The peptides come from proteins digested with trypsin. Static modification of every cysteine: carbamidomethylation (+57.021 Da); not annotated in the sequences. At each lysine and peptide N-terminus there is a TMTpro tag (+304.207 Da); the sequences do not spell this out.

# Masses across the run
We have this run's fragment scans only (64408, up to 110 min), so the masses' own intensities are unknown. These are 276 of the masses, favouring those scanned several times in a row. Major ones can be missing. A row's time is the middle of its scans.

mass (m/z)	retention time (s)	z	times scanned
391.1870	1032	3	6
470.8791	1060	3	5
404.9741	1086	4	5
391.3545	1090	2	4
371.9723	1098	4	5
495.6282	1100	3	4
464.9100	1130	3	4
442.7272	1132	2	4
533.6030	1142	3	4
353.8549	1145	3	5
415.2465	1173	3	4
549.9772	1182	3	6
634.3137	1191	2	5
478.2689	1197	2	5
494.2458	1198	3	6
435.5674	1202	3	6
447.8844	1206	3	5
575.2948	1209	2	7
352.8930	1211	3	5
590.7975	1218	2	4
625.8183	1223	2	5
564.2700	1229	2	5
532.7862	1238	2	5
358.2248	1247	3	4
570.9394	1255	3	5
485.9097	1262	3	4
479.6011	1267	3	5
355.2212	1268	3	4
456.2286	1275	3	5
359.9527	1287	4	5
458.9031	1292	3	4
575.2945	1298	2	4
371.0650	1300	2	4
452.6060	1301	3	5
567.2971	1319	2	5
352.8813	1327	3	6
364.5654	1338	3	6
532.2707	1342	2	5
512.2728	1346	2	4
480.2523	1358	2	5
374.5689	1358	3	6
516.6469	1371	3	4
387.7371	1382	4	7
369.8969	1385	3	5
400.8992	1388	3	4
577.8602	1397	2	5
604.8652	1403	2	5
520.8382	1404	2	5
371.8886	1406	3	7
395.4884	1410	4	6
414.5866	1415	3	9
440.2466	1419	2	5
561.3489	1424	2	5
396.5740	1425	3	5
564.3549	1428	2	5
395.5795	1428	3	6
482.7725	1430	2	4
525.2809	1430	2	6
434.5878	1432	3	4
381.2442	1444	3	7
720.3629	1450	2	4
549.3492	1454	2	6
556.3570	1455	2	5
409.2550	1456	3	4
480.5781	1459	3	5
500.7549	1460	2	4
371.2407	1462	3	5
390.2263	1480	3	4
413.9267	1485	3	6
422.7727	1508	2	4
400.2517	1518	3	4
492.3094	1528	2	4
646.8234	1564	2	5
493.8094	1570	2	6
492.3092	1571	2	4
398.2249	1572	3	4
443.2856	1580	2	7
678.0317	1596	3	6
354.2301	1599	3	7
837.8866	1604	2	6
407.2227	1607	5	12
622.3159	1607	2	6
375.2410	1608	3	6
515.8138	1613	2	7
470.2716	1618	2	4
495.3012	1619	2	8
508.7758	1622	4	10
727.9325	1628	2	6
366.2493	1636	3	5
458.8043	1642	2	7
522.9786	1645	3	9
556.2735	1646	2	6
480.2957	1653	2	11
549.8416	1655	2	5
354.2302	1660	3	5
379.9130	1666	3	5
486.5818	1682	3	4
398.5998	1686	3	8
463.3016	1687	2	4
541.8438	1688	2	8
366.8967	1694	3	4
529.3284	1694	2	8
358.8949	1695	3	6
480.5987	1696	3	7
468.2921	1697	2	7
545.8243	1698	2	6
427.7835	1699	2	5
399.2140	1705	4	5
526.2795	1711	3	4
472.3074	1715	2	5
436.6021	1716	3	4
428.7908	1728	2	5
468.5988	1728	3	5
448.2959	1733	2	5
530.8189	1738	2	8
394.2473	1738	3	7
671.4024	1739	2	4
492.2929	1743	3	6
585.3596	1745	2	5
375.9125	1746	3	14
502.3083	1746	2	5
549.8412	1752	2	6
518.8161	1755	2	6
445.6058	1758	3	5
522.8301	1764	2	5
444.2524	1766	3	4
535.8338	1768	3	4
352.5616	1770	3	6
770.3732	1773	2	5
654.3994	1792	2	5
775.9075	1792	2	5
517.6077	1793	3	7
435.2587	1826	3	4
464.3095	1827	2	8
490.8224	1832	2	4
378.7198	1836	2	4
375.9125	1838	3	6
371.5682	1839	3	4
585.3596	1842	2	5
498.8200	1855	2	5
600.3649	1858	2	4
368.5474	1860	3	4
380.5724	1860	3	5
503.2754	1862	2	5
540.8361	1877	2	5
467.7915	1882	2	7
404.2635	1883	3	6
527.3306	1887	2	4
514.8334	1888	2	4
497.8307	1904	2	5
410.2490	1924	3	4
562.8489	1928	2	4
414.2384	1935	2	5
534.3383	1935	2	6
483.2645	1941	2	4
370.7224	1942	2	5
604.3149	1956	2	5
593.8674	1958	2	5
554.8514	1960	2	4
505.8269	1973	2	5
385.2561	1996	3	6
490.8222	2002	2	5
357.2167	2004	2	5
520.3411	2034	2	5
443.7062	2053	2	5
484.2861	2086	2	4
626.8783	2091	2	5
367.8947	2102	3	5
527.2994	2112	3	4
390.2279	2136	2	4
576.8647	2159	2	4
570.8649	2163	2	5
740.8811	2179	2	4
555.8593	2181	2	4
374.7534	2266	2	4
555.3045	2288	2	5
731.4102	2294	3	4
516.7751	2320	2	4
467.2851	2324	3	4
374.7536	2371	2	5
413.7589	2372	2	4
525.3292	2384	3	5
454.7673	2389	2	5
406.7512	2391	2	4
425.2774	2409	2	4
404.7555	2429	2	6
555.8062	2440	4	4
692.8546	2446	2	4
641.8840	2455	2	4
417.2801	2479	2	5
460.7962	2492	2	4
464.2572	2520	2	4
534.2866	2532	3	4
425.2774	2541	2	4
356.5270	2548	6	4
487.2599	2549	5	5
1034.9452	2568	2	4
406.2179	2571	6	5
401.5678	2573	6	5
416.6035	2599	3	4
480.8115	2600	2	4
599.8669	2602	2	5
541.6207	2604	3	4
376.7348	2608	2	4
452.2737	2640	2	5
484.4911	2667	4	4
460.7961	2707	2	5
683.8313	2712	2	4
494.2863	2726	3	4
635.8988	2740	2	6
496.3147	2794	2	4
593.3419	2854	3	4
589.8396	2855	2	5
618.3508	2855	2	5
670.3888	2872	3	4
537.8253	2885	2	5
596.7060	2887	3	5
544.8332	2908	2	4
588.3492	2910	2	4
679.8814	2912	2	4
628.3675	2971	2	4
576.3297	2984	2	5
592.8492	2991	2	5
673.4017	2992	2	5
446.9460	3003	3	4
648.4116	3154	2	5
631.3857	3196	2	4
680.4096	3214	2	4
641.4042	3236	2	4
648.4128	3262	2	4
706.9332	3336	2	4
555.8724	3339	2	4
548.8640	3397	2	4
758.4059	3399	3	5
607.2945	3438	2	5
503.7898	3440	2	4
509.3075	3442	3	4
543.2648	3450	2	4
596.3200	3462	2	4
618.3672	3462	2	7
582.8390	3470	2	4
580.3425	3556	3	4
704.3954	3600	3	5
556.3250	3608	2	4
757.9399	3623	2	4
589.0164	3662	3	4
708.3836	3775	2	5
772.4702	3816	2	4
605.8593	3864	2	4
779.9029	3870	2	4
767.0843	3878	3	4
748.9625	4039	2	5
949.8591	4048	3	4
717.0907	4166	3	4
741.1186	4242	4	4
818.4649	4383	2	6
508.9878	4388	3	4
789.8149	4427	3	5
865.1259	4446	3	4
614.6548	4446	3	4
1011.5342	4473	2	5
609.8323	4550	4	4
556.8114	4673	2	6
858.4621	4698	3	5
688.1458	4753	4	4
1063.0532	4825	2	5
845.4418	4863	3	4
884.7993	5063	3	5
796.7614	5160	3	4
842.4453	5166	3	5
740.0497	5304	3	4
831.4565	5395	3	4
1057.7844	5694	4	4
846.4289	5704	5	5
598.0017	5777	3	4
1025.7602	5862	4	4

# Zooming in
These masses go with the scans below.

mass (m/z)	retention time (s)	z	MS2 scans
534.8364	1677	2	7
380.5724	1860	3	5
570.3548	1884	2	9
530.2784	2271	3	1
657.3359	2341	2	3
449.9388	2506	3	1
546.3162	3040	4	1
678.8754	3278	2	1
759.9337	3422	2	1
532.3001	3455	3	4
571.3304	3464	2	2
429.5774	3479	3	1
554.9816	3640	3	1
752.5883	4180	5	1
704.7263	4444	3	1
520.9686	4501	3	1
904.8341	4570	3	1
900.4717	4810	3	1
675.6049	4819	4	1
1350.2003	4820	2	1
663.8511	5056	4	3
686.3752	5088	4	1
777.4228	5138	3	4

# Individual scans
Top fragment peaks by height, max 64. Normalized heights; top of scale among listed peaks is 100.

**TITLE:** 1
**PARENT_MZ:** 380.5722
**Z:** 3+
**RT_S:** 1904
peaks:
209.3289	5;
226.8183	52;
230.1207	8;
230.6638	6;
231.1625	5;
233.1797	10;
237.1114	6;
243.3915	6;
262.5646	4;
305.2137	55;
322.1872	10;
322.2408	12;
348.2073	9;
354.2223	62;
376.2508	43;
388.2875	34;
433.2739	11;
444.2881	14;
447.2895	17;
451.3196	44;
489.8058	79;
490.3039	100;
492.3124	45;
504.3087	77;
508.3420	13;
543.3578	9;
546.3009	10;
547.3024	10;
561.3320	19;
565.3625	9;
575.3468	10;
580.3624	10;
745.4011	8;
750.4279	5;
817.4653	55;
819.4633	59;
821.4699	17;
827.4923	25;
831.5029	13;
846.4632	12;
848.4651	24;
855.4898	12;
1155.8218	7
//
Interpreted peaks:
mz,ion
305.2137,tag ion
354.2223,y5(2+)
376.2508,b1
433.2739,b2
451.3196,y1
504.3087,b3
508.3420,y2
561.3320,b4
Top candidate: AGAGAGK
Confidence: almost certain

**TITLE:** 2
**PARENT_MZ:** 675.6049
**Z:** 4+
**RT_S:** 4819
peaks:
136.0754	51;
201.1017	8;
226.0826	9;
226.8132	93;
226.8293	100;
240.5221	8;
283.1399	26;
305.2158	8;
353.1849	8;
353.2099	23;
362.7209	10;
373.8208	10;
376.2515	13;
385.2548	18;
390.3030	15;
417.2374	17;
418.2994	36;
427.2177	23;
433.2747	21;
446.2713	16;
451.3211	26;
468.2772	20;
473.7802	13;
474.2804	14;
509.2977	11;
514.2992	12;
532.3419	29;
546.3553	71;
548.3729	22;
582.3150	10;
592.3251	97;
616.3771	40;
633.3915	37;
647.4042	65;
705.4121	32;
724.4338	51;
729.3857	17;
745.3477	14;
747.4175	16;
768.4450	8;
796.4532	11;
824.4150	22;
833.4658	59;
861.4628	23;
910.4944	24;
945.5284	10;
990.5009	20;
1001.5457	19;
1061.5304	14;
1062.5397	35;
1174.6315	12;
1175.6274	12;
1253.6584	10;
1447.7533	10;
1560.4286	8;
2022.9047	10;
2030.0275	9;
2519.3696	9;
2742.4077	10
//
Interpreted peaks:
mz,ion
136.0754,immonium Y
283.1399,internal-PGQ
305.2158,tag ion
362.7209,y6(2+)
385.2548,y3
433.2747,b2
514.2992,y4
532.3419,b3
633.3915,b4
724.4338,y6
796.4532,b5
910.4944,b6
1001.5457,y9
1253.6584,b9
Top candidate: GAVTYNLTEPGQYGGYPLEPLR
Confidence: highly likely

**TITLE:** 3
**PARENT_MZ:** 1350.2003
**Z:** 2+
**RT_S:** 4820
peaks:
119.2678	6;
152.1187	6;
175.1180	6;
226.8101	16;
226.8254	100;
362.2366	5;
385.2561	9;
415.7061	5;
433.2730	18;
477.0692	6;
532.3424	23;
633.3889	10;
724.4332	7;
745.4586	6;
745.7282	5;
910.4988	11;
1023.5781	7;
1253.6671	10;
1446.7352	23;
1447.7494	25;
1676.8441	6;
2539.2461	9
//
The same neutral mass as scan 2, at another charge and at about the same time. The peaks in common include scan 2's b2, b3, b4, b6, b9, y3 and y6.
Interpreted peaks:
mz,ion
175.1180,y1
362.2366,b1
385.2561,y3
433.2730,b2
532.3424,b3
633.3889,b4
724.4332,y6
910.4988,b6
1023.5781,b7
1253.6671,b9
1446.7352,y13
1447.7494,y13 M+1
1676.8441,y15
Top candidate: GAVTYNLTEPGQYGGYPLEPLR
Confidence: highly likely

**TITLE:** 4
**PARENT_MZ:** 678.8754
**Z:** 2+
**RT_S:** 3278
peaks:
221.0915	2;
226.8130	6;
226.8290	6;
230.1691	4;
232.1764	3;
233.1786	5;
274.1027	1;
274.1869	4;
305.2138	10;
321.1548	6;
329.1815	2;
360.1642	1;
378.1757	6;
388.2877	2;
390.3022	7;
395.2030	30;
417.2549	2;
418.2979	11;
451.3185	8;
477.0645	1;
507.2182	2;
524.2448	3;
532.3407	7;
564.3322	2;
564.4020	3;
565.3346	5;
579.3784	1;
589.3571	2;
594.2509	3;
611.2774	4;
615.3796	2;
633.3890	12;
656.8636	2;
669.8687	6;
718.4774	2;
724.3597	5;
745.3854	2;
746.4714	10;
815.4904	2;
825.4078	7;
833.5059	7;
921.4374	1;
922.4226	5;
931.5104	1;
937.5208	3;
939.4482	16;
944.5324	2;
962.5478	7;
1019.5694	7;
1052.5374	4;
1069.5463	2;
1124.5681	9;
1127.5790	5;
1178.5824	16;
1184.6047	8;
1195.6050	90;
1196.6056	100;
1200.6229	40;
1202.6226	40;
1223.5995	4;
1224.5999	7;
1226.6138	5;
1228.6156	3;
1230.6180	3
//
Interpreted peaks:
mz,ion
274.1027,internal-SEG
305.2138,tag ion
321.1548,y2-17
329.1815,internal-NTL
378.1757,y3-17
390.3022,a1
395.2030,y3
418.2979,b1
507.2182,y4-17
524.2448,y4
532.3407,b2
594.2509,y5-17
611.2774,y5
615.3796,b3-18
633.3890,b3
669.8687,p-18(2+)
718.4774,a4
724.3597,y6
746.4714,b4
815.4904,b5-18
825.4078,y7
833.5059,b5
921.4374,y8-18
922.4226,y8-17
939.4482,y8
944.5324,b6-18
962.5478,b6
1019.5694,b7
Top candidate: INTLSEGYR
Confidence: almost certain

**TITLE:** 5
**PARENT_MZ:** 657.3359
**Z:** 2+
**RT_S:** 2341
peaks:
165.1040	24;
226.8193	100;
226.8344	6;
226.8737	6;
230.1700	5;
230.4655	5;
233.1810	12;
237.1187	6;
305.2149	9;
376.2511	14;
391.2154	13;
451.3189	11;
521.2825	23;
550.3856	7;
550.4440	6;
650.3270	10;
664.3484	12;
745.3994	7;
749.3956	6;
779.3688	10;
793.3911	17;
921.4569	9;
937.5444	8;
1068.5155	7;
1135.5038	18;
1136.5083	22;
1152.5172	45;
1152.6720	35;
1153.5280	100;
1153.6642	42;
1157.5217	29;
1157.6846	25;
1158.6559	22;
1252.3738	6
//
Interpreted peaks:
mz,ion
305.2149,tag ion
521.2825,y4
650.3270,y5
664.3484,b3
779.3688,y6
793.3911,b4
921.4569,b5
1068.5155,b6
Top candidate: TEEEQFAR
Confidence: highly likely

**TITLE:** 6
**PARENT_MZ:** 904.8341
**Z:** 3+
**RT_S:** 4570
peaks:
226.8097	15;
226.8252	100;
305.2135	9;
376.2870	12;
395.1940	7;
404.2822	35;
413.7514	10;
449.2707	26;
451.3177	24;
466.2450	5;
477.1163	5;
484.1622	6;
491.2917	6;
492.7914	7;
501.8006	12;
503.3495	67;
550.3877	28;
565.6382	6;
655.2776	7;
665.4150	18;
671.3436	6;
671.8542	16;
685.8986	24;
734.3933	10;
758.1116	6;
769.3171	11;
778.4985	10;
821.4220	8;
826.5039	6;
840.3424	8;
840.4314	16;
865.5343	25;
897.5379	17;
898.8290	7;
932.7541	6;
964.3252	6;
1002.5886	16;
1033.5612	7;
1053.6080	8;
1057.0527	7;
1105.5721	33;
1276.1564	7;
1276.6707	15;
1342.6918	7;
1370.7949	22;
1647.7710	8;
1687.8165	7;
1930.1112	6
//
Interpreted peaks:
mz,ion
305.2135,tag ion
376.2870,a1
395.1940,internal-PPEA
404.2822,b1
451.3177,y1
492.7914,y6-18(2+)
501.8006,y6(2+)
503.3495,b2
550.3877,y2
655.2776,internal-PPEAME
665.4150,y3
685.8986,y10(2+)
778.4985,y4
826.5039,b5
865.5343,y5
897.5379,b6
898.8290,p-18(3+)
1002.5886,y6
1057.0527,y17(2+)
1105.5721,y18(2+)
1342.6918,b10
1370.7949,y10
Top candidate: VVPPEAMENAPASLHSLDVK
Confidence: almost certain

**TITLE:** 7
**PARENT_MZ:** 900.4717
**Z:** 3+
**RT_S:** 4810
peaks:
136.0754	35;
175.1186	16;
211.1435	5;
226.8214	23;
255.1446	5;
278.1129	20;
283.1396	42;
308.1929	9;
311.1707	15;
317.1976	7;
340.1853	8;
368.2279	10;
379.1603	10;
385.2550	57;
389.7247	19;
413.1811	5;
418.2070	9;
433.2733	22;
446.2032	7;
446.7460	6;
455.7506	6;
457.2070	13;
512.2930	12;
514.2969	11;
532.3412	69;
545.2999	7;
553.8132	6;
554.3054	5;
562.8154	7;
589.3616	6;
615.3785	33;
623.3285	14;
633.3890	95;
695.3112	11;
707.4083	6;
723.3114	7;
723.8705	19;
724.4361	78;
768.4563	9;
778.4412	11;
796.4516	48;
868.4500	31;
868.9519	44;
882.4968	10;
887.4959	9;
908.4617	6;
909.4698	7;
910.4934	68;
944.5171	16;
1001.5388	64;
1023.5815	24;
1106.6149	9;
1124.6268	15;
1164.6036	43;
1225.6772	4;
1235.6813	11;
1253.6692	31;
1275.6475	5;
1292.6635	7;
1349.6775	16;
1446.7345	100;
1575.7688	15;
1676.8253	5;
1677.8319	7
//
Same neutral mass as scan 2, at another charge and at about the same time. Shared peaks include that scan's b4, b5, b6, b9, y3, y4, y6 and y9.
Interpreted peaks:
mz,ion
136.0754,immonium Y
175.1186,y1
211.1435,internal-PL
278.1129,internal-YN
283.1396,internal-PGQ
340.1853,internal-PLE
368.2279,y3-17
379.1603,internal-TYN
385.2550,y3
433.2733,b2
446.2032,internal-PGQY
514.2969,y4
532.3412,b3
615.3785,b4-18
633.3890,b4
707.4083,y6-17
723.8705,y13(2+)
724.4361,y6
768.4563,a5
778.4412,b5-18
796.4516,b5
882.4968,a6
887.4959,y7
910.4934,b6
944.5171,y8
1001.5388,y9
1023.5815,b7
1106.6149,b8-18
1124.6268,b8
1164.6036,y10
1225.6772,a9
1253.6692,b9
1292.6635,y11
1349.6775,y12
1446.7345,y13
1575.7688,y14
1676.8253,y15
1677.8319,y15 M+1
Top candidate: GAVTYNLTEPGQYGGYPLEPLR
Confidence: almost certain

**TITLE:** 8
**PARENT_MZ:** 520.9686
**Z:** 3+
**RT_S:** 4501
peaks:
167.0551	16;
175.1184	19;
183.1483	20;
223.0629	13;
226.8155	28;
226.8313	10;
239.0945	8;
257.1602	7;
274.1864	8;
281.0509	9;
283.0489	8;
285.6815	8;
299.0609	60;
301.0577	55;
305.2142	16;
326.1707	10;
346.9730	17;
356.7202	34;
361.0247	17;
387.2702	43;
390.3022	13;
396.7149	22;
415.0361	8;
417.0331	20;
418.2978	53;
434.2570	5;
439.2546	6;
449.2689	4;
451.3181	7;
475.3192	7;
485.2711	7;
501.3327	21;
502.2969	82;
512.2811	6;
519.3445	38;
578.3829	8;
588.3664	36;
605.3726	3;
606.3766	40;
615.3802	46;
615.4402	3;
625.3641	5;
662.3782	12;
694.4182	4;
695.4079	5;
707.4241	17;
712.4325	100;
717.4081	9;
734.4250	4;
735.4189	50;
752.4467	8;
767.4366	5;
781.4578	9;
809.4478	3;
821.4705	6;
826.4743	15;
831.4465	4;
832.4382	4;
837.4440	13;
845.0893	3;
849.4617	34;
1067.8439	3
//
Interpreted peaks:
mz,ion
175.1184,y1
257.1602,y2-17
274.1864,y2
305.2142,tag ion
326.1707,internal-PID
356.7202,y6(2+)
387.2702,y3
390.3022,a1
418.2978,b1
439.2546,internal-PIDL
485.2711,y4-17
501.3327,b2-18
502.2969,y4
519.3445,b2
578.3829,a3
588.3664,b3-18
606.3766,b3
615.3802,y5
694.4182,y6-18
695.4079,y6-17
707.4241,a4
712.4325,y6
717.4081,b4-18
735.4189,b4
809.4478,y7-17
821.4705,a5
826.4743,y7
831.4465,b5-18
832.4382,b5-17
849.4617,b5
Top candidate: LTSENPIDLVR
Confidence: almost certain

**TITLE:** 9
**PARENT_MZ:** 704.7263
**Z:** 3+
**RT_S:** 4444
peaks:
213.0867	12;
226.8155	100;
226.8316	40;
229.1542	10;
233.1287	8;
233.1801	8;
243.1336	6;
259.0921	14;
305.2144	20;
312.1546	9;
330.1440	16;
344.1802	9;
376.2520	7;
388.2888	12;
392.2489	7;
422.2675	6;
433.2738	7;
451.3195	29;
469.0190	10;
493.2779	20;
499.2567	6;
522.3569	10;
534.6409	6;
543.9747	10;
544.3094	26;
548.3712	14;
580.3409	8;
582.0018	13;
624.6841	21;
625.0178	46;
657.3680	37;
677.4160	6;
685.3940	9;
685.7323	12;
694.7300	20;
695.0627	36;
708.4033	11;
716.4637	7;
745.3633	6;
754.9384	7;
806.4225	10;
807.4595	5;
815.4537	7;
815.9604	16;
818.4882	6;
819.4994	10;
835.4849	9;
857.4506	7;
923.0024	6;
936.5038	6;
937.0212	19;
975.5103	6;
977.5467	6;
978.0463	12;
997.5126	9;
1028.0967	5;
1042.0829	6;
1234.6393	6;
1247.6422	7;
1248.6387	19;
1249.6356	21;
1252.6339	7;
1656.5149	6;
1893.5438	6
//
Interpreted peaks:
mz,ion
229.1542,y2
305.2144,tag ion
344.1802,y3
376.2520,b1
433.2738,b2
580.3409,b3
708.4033,b4
807.4595,b5
936.5038,b6-18
Top candidate: AGFQVM[+15.9949]DAKPVDPL
Confidence: highly likely

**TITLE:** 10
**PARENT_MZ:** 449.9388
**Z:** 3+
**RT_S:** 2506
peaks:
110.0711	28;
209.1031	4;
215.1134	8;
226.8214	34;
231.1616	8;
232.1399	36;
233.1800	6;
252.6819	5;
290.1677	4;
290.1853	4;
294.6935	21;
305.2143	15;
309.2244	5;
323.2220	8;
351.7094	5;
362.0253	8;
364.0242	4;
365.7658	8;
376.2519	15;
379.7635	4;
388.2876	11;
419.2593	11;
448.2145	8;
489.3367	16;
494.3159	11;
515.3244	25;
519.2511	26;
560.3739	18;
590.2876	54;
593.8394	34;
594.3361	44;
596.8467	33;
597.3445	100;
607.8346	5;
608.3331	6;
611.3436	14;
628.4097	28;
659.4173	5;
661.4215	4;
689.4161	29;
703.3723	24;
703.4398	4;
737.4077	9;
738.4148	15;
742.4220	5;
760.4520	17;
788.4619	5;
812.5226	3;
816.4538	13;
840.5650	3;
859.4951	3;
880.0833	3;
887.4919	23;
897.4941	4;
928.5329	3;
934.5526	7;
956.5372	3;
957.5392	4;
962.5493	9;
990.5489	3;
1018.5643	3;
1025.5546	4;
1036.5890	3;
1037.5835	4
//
Interpreted peaks:
mz,ion
215.1134,y2-17
231.1616,b1(2+)
232.1399,y2
305.2143,tag ion
323.2220,b3(2+)
379.7635,b4(2+)
448.2145,y4
494.3159,b7(2+)
515.3244,b2-17
519.2511,y5
590.2876,y6
628.4097,b3-17
703.3723,y7
812.5226,b5-17
816.4538,y8
887.4919,y9
Top candidate: RALIAASEGR
Confidence: almost certain

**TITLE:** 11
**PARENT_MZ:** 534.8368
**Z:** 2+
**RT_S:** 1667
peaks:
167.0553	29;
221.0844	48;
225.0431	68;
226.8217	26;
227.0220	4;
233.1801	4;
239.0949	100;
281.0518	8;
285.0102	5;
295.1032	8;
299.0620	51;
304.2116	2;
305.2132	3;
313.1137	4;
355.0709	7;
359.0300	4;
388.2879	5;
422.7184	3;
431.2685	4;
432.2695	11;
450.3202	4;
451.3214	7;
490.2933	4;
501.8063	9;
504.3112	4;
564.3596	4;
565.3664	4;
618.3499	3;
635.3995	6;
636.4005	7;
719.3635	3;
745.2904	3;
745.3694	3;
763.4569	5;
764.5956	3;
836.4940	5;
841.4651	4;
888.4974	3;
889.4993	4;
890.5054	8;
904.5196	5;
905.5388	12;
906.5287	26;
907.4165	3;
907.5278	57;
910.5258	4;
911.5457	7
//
Interpreted peaks: no ion series assigned
Top candidate: unknown

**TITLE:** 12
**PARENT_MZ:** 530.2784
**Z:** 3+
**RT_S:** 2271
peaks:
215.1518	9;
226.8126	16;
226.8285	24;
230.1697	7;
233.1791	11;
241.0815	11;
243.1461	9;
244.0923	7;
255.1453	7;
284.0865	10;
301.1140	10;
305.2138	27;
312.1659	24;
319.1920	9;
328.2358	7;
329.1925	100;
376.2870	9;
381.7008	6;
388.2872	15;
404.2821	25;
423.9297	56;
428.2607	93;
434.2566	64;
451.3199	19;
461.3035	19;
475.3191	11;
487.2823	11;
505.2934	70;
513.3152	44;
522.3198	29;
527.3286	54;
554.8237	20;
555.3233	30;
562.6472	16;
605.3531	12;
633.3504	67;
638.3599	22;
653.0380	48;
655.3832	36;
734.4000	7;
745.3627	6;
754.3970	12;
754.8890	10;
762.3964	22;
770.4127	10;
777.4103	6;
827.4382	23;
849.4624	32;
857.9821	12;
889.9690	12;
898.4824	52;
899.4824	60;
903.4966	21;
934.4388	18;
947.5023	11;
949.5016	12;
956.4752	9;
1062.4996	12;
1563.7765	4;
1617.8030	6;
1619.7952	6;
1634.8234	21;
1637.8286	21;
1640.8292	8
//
Interpreted peaks:
mz,ion
244.0923,internal-DQ
301.1140,internal-GDQ
305.2138,tag ion
312.1659,y3-17
329.1925,y3
428.2607,y4
434.2566,b1
487.2823,b2-18
505.2934,b2
527.3286,y5
605.3531,a3
633.3504,b3
638.3599,y6-17
655.3832,y6
734.4000,a4
745.3627,b4-17
762.3964,b4
770.4127,y7
827.4382,y8
934.4388,b6
956.4752,y9
1062.4996,b7
Top candidate: EAQEGDQVVPGR
Confidence: almost certain

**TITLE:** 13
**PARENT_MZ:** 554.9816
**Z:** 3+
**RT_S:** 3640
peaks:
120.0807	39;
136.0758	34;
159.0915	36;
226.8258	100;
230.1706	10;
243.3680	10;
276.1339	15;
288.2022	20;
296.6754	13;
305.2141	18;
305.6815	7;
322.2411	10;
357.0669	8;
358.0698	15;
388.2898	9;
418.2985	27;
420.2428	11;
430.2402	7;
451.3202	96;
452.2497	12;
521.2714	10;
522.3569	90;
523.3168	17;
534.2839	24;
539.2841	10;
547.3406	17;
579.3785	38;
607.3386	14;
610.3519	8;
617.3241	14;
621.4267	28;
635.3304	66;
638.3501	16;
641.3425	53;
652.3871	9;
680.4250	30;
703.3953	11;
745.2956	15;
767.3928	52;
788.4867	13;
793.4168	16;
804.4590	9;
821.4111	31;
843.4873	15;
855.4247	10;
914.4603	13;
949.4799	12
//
Interpreted peaks:
mz,ion
120.0807,immonium F
305.2141,tag ion
451.3202,y1
452.2497,b1
521.2714,b2-18
522.3569,y2
539.2841,b2
610.3519,a3
621.4267,y3
638.3501,b3
703.3953,b4-64
767.3928,b4
914.4603,b5
Top candidate: M[+15.9949]SVEFQVAK
Confidence: almost certain

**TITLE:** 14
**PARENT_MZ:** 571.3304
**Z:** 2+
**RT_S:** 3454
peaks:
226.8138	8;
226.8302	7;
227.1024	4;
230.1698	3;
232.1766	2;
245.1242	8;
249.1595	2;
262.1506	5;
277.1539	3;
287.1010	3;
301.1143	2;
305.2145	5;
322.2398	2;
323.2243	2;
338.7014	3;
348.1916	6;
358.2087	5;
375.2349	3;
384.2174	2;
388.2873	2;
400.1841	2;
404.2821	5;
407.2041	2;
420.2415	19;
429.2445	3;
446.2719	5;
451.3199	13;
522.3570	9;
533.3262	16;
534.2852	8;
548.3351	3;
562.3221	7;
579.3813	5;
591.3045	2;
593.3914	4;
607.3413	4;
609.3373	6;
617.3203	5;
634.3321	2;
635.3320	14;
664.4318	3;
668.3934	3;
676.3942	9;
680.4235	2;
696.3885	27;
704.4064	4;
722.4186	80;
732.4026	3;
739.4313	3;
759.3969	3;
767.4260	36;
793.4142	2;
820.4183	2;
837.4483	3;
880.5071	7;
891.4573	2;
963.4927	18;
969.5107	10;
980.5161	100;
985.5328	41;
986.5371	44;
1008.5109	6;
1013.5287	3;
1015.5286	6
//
Interpreted peaks:
mz,ion
245.1242,y2-17
262.1506,y2
305.2145,tag ion
348.1916,internal-LYA
358.2087,y3-17
375.2349,y3
420.2415,b1
429.2445,y4-17
446.2719,y4
533.3262,b2
562.3221,p-18(2+)
609.3373,y5
668.3934,a3
696.3885,b3
704.4064,y6-18
722.4186,y6
739.4313,a4
767.4260,b4
880.5071,b5
Top candidate: DLYALSR
Confidence: almost certain

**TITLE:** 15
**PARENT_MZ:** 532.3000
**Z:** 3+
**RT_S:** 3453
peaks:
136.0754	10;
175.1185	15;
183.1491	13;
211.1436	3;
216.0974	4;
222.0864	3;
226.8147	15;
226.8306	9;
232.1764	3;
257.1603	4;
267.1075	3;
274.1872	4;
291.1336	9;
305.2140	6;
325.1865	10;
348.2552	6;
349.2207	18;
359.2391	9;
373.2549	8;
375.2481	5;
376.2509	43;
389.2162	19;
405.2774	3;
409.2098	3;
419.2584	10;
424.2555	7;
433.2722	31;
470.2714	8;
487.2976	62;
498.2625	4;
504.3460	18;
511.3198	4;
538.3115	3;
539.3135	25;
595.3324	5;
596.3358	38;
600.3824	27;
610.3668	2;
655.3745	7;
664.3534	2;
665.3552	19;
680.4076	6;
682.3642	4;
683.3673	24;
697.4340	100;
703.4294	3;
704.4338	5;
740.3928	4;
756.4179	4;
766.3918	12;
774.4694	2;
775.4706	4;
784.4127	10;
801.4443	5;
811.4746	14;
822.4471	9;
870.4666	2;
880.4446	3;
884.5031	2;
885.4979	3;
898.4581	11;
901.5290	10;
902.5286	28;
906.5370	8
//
Interpreted peaks:
mz,ion
136.0754,immonium Y
175.1185,y1
183.1491,internal-PI-28
211.1436,internal-PI
216.0974,internal-TN
257.1603,y2-17
274.1872,y2
305.2140,tag ion
325.1865,internal-NPI
348.2552,a1
349.2207,y6(2+)
373.2549,y3
376.2509,b1
424.2555,internal-PINV
470.2714,y4-17
487.2976,y4
511.3198,a2
539.3135,b2
596.3358,b3
600.3824,y5
655.3745,a4
665.3552,b4-18
680.4076,y6-17
683.3673,b4
697.4340,y6
756.4179,a5
784.4127,b5
811.4746,y7
870.4666,a6
880.4446,b6-18
898.4581,b6
Top candidate: AYGSTNPINVVR
Confidence: almost certain

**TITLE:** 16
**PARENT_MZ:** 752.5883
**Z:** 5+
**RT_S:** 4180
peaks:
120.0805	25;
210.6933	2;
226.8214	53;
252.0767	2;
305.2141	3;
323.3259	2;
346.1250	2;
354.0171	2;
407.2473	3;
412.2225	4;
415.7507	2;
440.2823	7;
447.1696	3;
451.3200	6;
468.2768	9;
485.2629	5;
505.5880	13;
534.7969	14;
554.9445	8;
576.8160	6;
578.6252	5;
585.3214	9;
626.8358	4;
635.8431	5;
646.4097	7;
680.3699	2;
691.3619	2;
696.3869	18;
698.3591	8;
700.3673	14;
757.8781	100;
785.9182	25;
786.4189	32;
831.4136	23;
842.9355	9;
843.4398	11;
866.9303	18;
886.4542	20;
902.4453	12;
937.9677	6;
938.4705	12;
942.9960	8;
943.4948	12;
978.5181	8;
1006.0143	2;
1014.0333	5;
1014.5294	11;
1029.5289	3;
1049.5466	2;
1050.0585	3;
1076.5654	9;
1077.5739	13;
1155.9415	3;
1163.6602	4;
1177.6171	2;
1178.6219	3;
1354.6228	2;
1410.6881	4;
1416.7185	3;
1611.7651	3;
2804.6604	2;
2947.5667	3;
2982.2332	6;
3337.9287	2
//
Interpreted peaks:
mz,ion
120.0805,immonium F
305.2141,tag ion
346.1250,internal-TED
447.1696,internal-TTED
485.2629,b6(2+)
505.5880,b11(3+)
534.7969,b7(2+)
585.3214,b8(2+)
626.8358,b9-18(2+)
635.8431,b9(2+)
680.3699,y8(2+)
691.3619,b10-18(2+)
698.3591,y5
700.3673,b10(2+)
757.8781,b11(2+)
785.9182,y10(2+)
786.4189,y10(2+) M+1
831.4136,b12(2+)
842.9355,y11(2+)
843.4398,y11(2+) M+1
866.9303,b13(2+)
886.4542,y12(2+)
902.4453,b14(2+)
937.9677,b15(2+)
938.4705,b15(2+) M+1
942.9960,y13(2+)
943.4948,y13(2+) M+1
978.5181,y14(2+)
1014.0333,y15(2+)
1014.5294,y15(2+) M+1
1049.5466,y16(2+)
Top candidate: RHDGQAVTTEDFAAAISNPNNKDFTQFR
Confidence: almost certain

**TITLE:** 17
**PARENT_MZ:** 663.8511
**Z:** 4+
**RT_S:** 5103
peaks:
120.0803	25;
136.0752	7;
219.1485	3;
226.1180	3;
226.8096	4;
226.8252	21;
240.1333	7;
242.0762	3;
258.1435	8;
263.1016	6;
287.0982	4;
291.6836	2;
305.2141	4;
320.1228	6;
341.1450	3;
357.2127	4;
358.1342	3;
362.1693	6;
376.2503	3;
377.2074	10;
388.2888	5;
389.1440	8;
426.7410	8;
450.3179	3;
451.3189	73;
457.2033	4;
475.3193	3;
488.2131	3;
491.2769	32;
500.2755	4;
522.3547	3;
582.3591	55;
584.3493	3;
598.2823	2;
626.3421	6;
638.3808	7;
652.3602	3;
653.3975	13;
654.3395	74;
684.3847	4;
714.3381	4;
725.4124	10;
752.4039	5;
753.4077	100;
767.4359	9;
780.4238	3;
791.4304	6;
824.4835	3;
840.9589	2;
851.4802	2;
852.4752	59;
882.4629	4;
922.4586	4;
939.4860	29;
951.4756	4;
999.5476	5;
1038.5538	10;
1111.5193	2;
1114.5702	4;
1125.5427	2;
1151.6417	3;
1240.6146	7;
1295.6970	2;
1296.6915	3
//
Interpreted peaks: no ion series assigned
Top candidate: not identified

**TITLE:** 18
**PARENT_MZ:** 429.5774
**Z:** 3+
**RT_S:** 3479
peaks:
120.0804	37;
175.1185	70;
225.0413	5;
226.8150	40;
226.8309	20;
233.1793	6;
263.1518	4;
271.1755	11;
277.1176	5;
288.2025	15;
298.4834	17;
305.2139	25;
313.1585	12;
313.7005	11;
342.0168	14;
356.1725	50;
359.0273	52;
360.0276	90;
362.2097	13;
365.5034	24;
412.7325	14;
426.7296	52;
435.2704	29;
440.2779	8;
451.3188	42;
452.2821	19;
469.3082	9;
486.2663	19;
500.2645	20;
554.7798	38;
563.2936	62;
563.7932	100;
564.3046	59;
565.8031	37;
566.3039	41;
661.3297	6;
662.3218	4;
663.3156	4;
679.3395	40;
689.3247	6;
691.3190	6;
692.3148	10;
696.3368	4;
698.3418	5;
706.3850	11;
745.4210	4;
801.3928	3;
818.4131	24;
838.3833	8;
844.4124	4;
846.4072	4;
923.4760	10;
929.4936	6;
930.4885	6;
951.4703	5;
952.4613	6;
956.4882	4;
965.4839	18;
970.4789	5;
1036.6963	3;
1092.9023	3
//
Interpreted peaks:
mz,ion
120.0804,immonium F
175.1185,y1
271.1755,y2-17
288.2025,y2
305.2139,tag ion
362.2097,b3(2+)
426.7296,b4(2+)
435.2704,y3
452.2821,b1
500.2645,b5(2+)
661.3297,y5-18
679.3395,y5
706.3850,b3-17
818.4131,y6-17
Top candidate: FRDEFLR
Confidence: almost certain

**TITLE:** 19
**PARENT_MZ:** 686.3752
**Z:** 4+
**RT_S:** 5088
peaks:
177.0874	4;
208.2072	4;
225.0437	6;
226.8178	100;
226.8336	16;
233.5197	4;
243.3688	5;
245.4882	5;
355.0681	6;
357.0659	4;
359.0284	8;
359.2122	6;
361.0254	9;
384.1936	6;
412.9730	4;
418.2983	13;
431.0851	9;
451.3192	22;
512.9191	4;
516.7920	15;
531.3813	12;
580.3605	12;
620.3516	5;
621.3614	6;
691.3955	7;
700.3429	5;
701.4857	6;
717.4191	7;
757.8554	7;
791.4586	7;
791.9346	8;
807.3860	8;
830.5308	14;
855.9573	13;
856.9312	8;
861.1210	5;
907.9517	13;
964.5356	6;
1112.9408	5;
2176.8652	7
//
Interpreted peaks:
mz,ion
359.2122,y3(2+)
418.2983,b1
451.3192,y1
516.7920,y6(2+)
531.3813,b2
580.3605,y2
700.3429,y9(2+)
701.4857,b4
717.4191,y3
757.8554,y10(2+)
807.3860,y11(2+)
830.5308,b5
856.9312,y12(2+)
Top candidate: ILIGEVTVVDESEPFAHEK and a sodium ion in place of a proton (+21.982 Da), position not fixed by the fragments
Confidence: highly likely

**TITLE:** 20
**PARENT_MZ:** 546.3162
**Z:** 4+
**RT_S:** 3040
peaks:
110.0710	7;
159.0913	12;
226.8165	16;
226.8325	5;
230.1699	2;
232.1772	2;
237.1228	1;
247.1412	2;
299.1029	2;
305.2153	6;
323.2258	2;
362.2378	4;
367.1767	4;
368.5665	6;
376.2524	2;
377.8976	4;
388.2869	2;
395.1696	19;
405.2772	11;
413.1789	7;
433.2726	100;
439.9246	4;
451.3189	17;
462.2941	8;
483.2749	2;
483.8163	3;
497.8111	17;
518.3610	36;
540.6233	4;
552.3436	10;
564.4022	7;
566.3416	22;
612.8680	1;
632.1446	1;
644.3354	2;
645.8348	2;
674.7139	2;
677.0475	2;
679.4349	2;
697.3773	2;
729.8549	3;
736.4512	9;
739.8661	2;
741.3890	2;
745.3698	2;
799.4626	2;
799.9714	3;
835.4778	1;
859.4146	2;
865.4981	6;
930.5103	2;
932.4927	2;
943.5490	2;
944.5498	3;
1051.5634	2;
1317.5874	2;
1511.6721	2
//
Interpreted peaks:
mz,ion
110.0710,immonium H
159.0913,immonium W
305.2153,tag ion
377.8976,b5(3+)
395.1696,internal-GQ[+0.9840]AH
439.9246,b6(3+)
451.3189,y1
462.2941,b3(2+)
497.8111,b4(2+)
564.4022,y2
566.3416,b5(2+)
679.4349,y3
736.4512,y4
865.4981,y5
1051.5634,y6
Top candidate: KGQ[+0.9840]AHWEGDIK
Confidence: highly likely

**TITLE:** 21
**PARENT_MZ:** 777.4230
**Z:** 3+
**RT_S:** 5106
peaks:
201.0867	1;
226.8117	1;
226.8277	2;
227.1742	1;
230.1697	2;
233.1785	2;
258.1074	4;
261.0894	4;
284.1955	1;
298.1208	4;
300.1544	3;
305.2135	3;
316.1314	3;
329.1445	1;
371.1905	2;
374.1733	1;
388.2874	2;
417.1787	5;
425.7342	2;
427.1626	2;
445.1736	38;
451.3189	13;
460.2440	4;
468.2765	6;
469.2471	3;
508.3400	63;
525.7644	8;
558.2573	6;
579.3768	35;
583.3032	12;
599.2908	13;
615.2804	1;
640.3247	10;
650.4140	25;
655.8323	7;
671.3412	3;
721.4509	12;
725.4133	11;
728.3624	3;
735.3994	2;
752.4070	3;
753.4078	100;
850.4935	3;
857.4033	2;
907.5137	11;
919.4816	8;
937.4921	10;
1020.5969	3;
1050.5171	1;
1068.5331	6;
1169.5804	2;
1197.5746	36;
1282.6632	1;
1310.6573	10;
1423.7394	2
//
Interpreted peaks:
mz,ion
201.0867,internal-EA
227.1742,internal-IL
258.1074,internal-GEA
261.0894,internal-ME
284.1955,internal-ILG
298.1208,internal-PSM-18
300.1544,internal-LGE
305.2135,tag ion
316.1314,internal-PSM
329.1445,internal-GEAA
371.1905,internal-LGEA
374.1733,internal-MEI
445.1736,internal-PSME
451.3189,y1
468.2765,b1
508.3400,y2
558.2573,internal-PSMEI
579.3768,y3
583.3032,b2
640.3247,b3
650.4140,y4
671.3412,internal-PSMEIL
721.4509,y5
725.4133,a4
735.3994,b4-18
753.4078,b4
850.4935,y6
907.5137,y7
919.4816,b6-18
937.4921,b6
1020.5969,y8
1050.5171,b7-18
1068.5331,b7
1169.5804,a8
1197.5746,b8
1282.6632,a9
1310.6573,b9
1423.7394,b10
Top candidate: YN[+0.9840]GIPSMEILGEAAAGK
Confidence: almost certain

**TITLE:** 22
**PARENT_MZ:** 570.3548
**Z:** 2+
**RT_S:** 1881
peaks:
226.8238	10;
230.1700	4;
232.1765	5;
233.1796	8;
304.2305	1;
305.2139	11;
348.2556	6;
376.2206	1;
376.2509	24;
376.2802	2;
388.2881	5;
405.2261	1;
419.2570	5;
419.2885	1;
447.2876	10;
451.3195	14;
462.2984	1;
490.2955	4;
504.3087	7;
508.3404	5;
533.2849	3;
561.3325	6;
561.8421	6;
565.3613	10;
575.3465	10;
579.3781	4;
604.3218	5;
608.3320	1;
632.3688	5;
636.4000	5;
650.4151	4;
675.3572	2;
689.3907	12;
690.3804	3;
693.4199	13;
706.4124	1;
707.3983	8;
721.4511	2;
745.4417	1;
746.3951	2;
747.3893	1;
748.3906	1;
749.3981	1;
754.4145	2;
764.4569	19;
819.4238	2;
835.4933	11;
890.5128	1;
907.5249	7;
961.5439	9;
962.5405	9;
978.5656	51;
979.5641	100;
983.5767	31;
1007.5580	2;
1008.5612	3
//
The same neutral mass as scan 1, at another charge and at about the same time. The peaks in common include scan 1's b1, b3, b4, y1 and y2.
Interpreted peaks:
mz,ion
305.2139,tag ion
348.2556,a1
376.2509,b1
451.3195,y1
504.3087,b3
508.3404,y2
561.3325,b4
561.8421,p-17(2+)
579.3781,y3
632.3688,b5
636.4000,y4
689.3907,b6
764.4569,y6
Top candidate: AGAGAGK
Confidence: more likely than not
Other possibilities: AAGGAGK (less likely)
These differ by one swap of neighbours.

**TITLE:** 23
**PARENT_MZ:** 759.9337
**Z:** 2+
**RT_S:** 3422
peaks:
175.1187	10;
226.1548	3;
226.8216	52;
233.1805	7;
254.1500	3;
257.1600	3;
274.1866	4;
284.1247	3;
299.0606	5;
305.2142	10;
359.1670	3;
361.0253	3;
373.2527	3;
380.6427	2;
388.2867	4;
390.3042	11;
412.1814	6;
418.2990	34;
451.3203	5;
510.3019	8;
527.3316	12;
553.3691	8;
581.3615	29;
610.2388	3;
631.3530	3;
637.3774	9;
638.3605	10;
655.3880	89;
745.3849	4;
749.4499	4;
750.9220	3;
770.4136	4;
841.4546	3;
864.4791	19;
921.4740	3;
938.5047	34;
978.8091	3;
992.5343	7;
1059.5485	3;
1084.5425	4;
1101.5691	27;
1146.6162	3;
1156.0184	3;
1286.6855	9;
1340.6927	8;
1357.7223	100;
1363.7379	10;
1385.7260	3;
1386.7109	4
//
Interpreted peaks:
mz,ion
175.1187,y1
254.1500,internal-PGV
257.1600,y2-17
274.1866,y2
284.1247,internal-PAD
305.2142,tag ion
373.2527,y3
390.3042,a1
412.1814,internal-PADQ
418.2990,b1
510.3019,y5-17
527.3316,y5
553.3691,a2
581.3615,b2
638.3605,y6-17
655.3880,y6
749.4499,b4
750.9220,p-18(2+)
770.4136,y7
841.4546,y8
864.4791,b5
921.4740,y9-17
938.5047,y9
992.5343,b6
1084.5425,y10-17
1101.5691,y10
1146.6162,b8
Top candidate: LYPADQPGVVR
Confidence: almost certain

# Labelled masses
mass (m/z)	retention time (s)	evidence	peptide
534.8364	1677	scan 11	not assigned
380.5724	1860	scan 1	AGAGAGK
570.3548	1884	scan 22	AGAGAGK (uncertain)
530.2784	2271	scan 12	EAQEGDQVVPGR
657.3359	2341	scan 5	TEEEQFAR
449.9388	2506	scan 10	RALIAASEGR
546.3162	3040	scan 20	KGQ[+0.9840]AHWEGDIK
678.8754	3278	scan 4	INTLSEGYR
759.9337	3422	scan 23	LYPADQPGVVR
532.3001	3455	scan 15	AYGSTNPINVVR
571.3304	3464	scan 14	DLYALSR
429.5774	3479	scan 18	FRDEFLR
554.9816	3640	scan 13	M[+15.9949]SVEFQVAK
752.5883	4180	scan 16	RHDGQAVTTEDFAAAISNPNNKDFTQFR
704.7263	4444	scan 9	AGFQVM[+15.9949]DAKPVDPL
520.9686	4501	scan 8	LTSENPIDLVR
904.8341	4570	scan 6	VVPPEAMENAPASLHSLDVK
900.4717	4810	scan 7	GAVTYNLTEPGQYGGYPLEPLR
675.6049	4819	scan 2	GAVTYNLTEPGQYGGYPLEPLR
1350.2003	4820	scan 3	GAVTYNLTEPGQYGGYPLEPLR
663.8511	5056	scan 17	not assigned
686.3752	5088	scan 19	ILIGEVTVVDESEPFAHEK and a sodium ion in place of a proton (+21.982 Da), position not fixed by the fragments
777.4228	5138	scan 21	YN[+0.9840]GIPSMEILGEAAAGK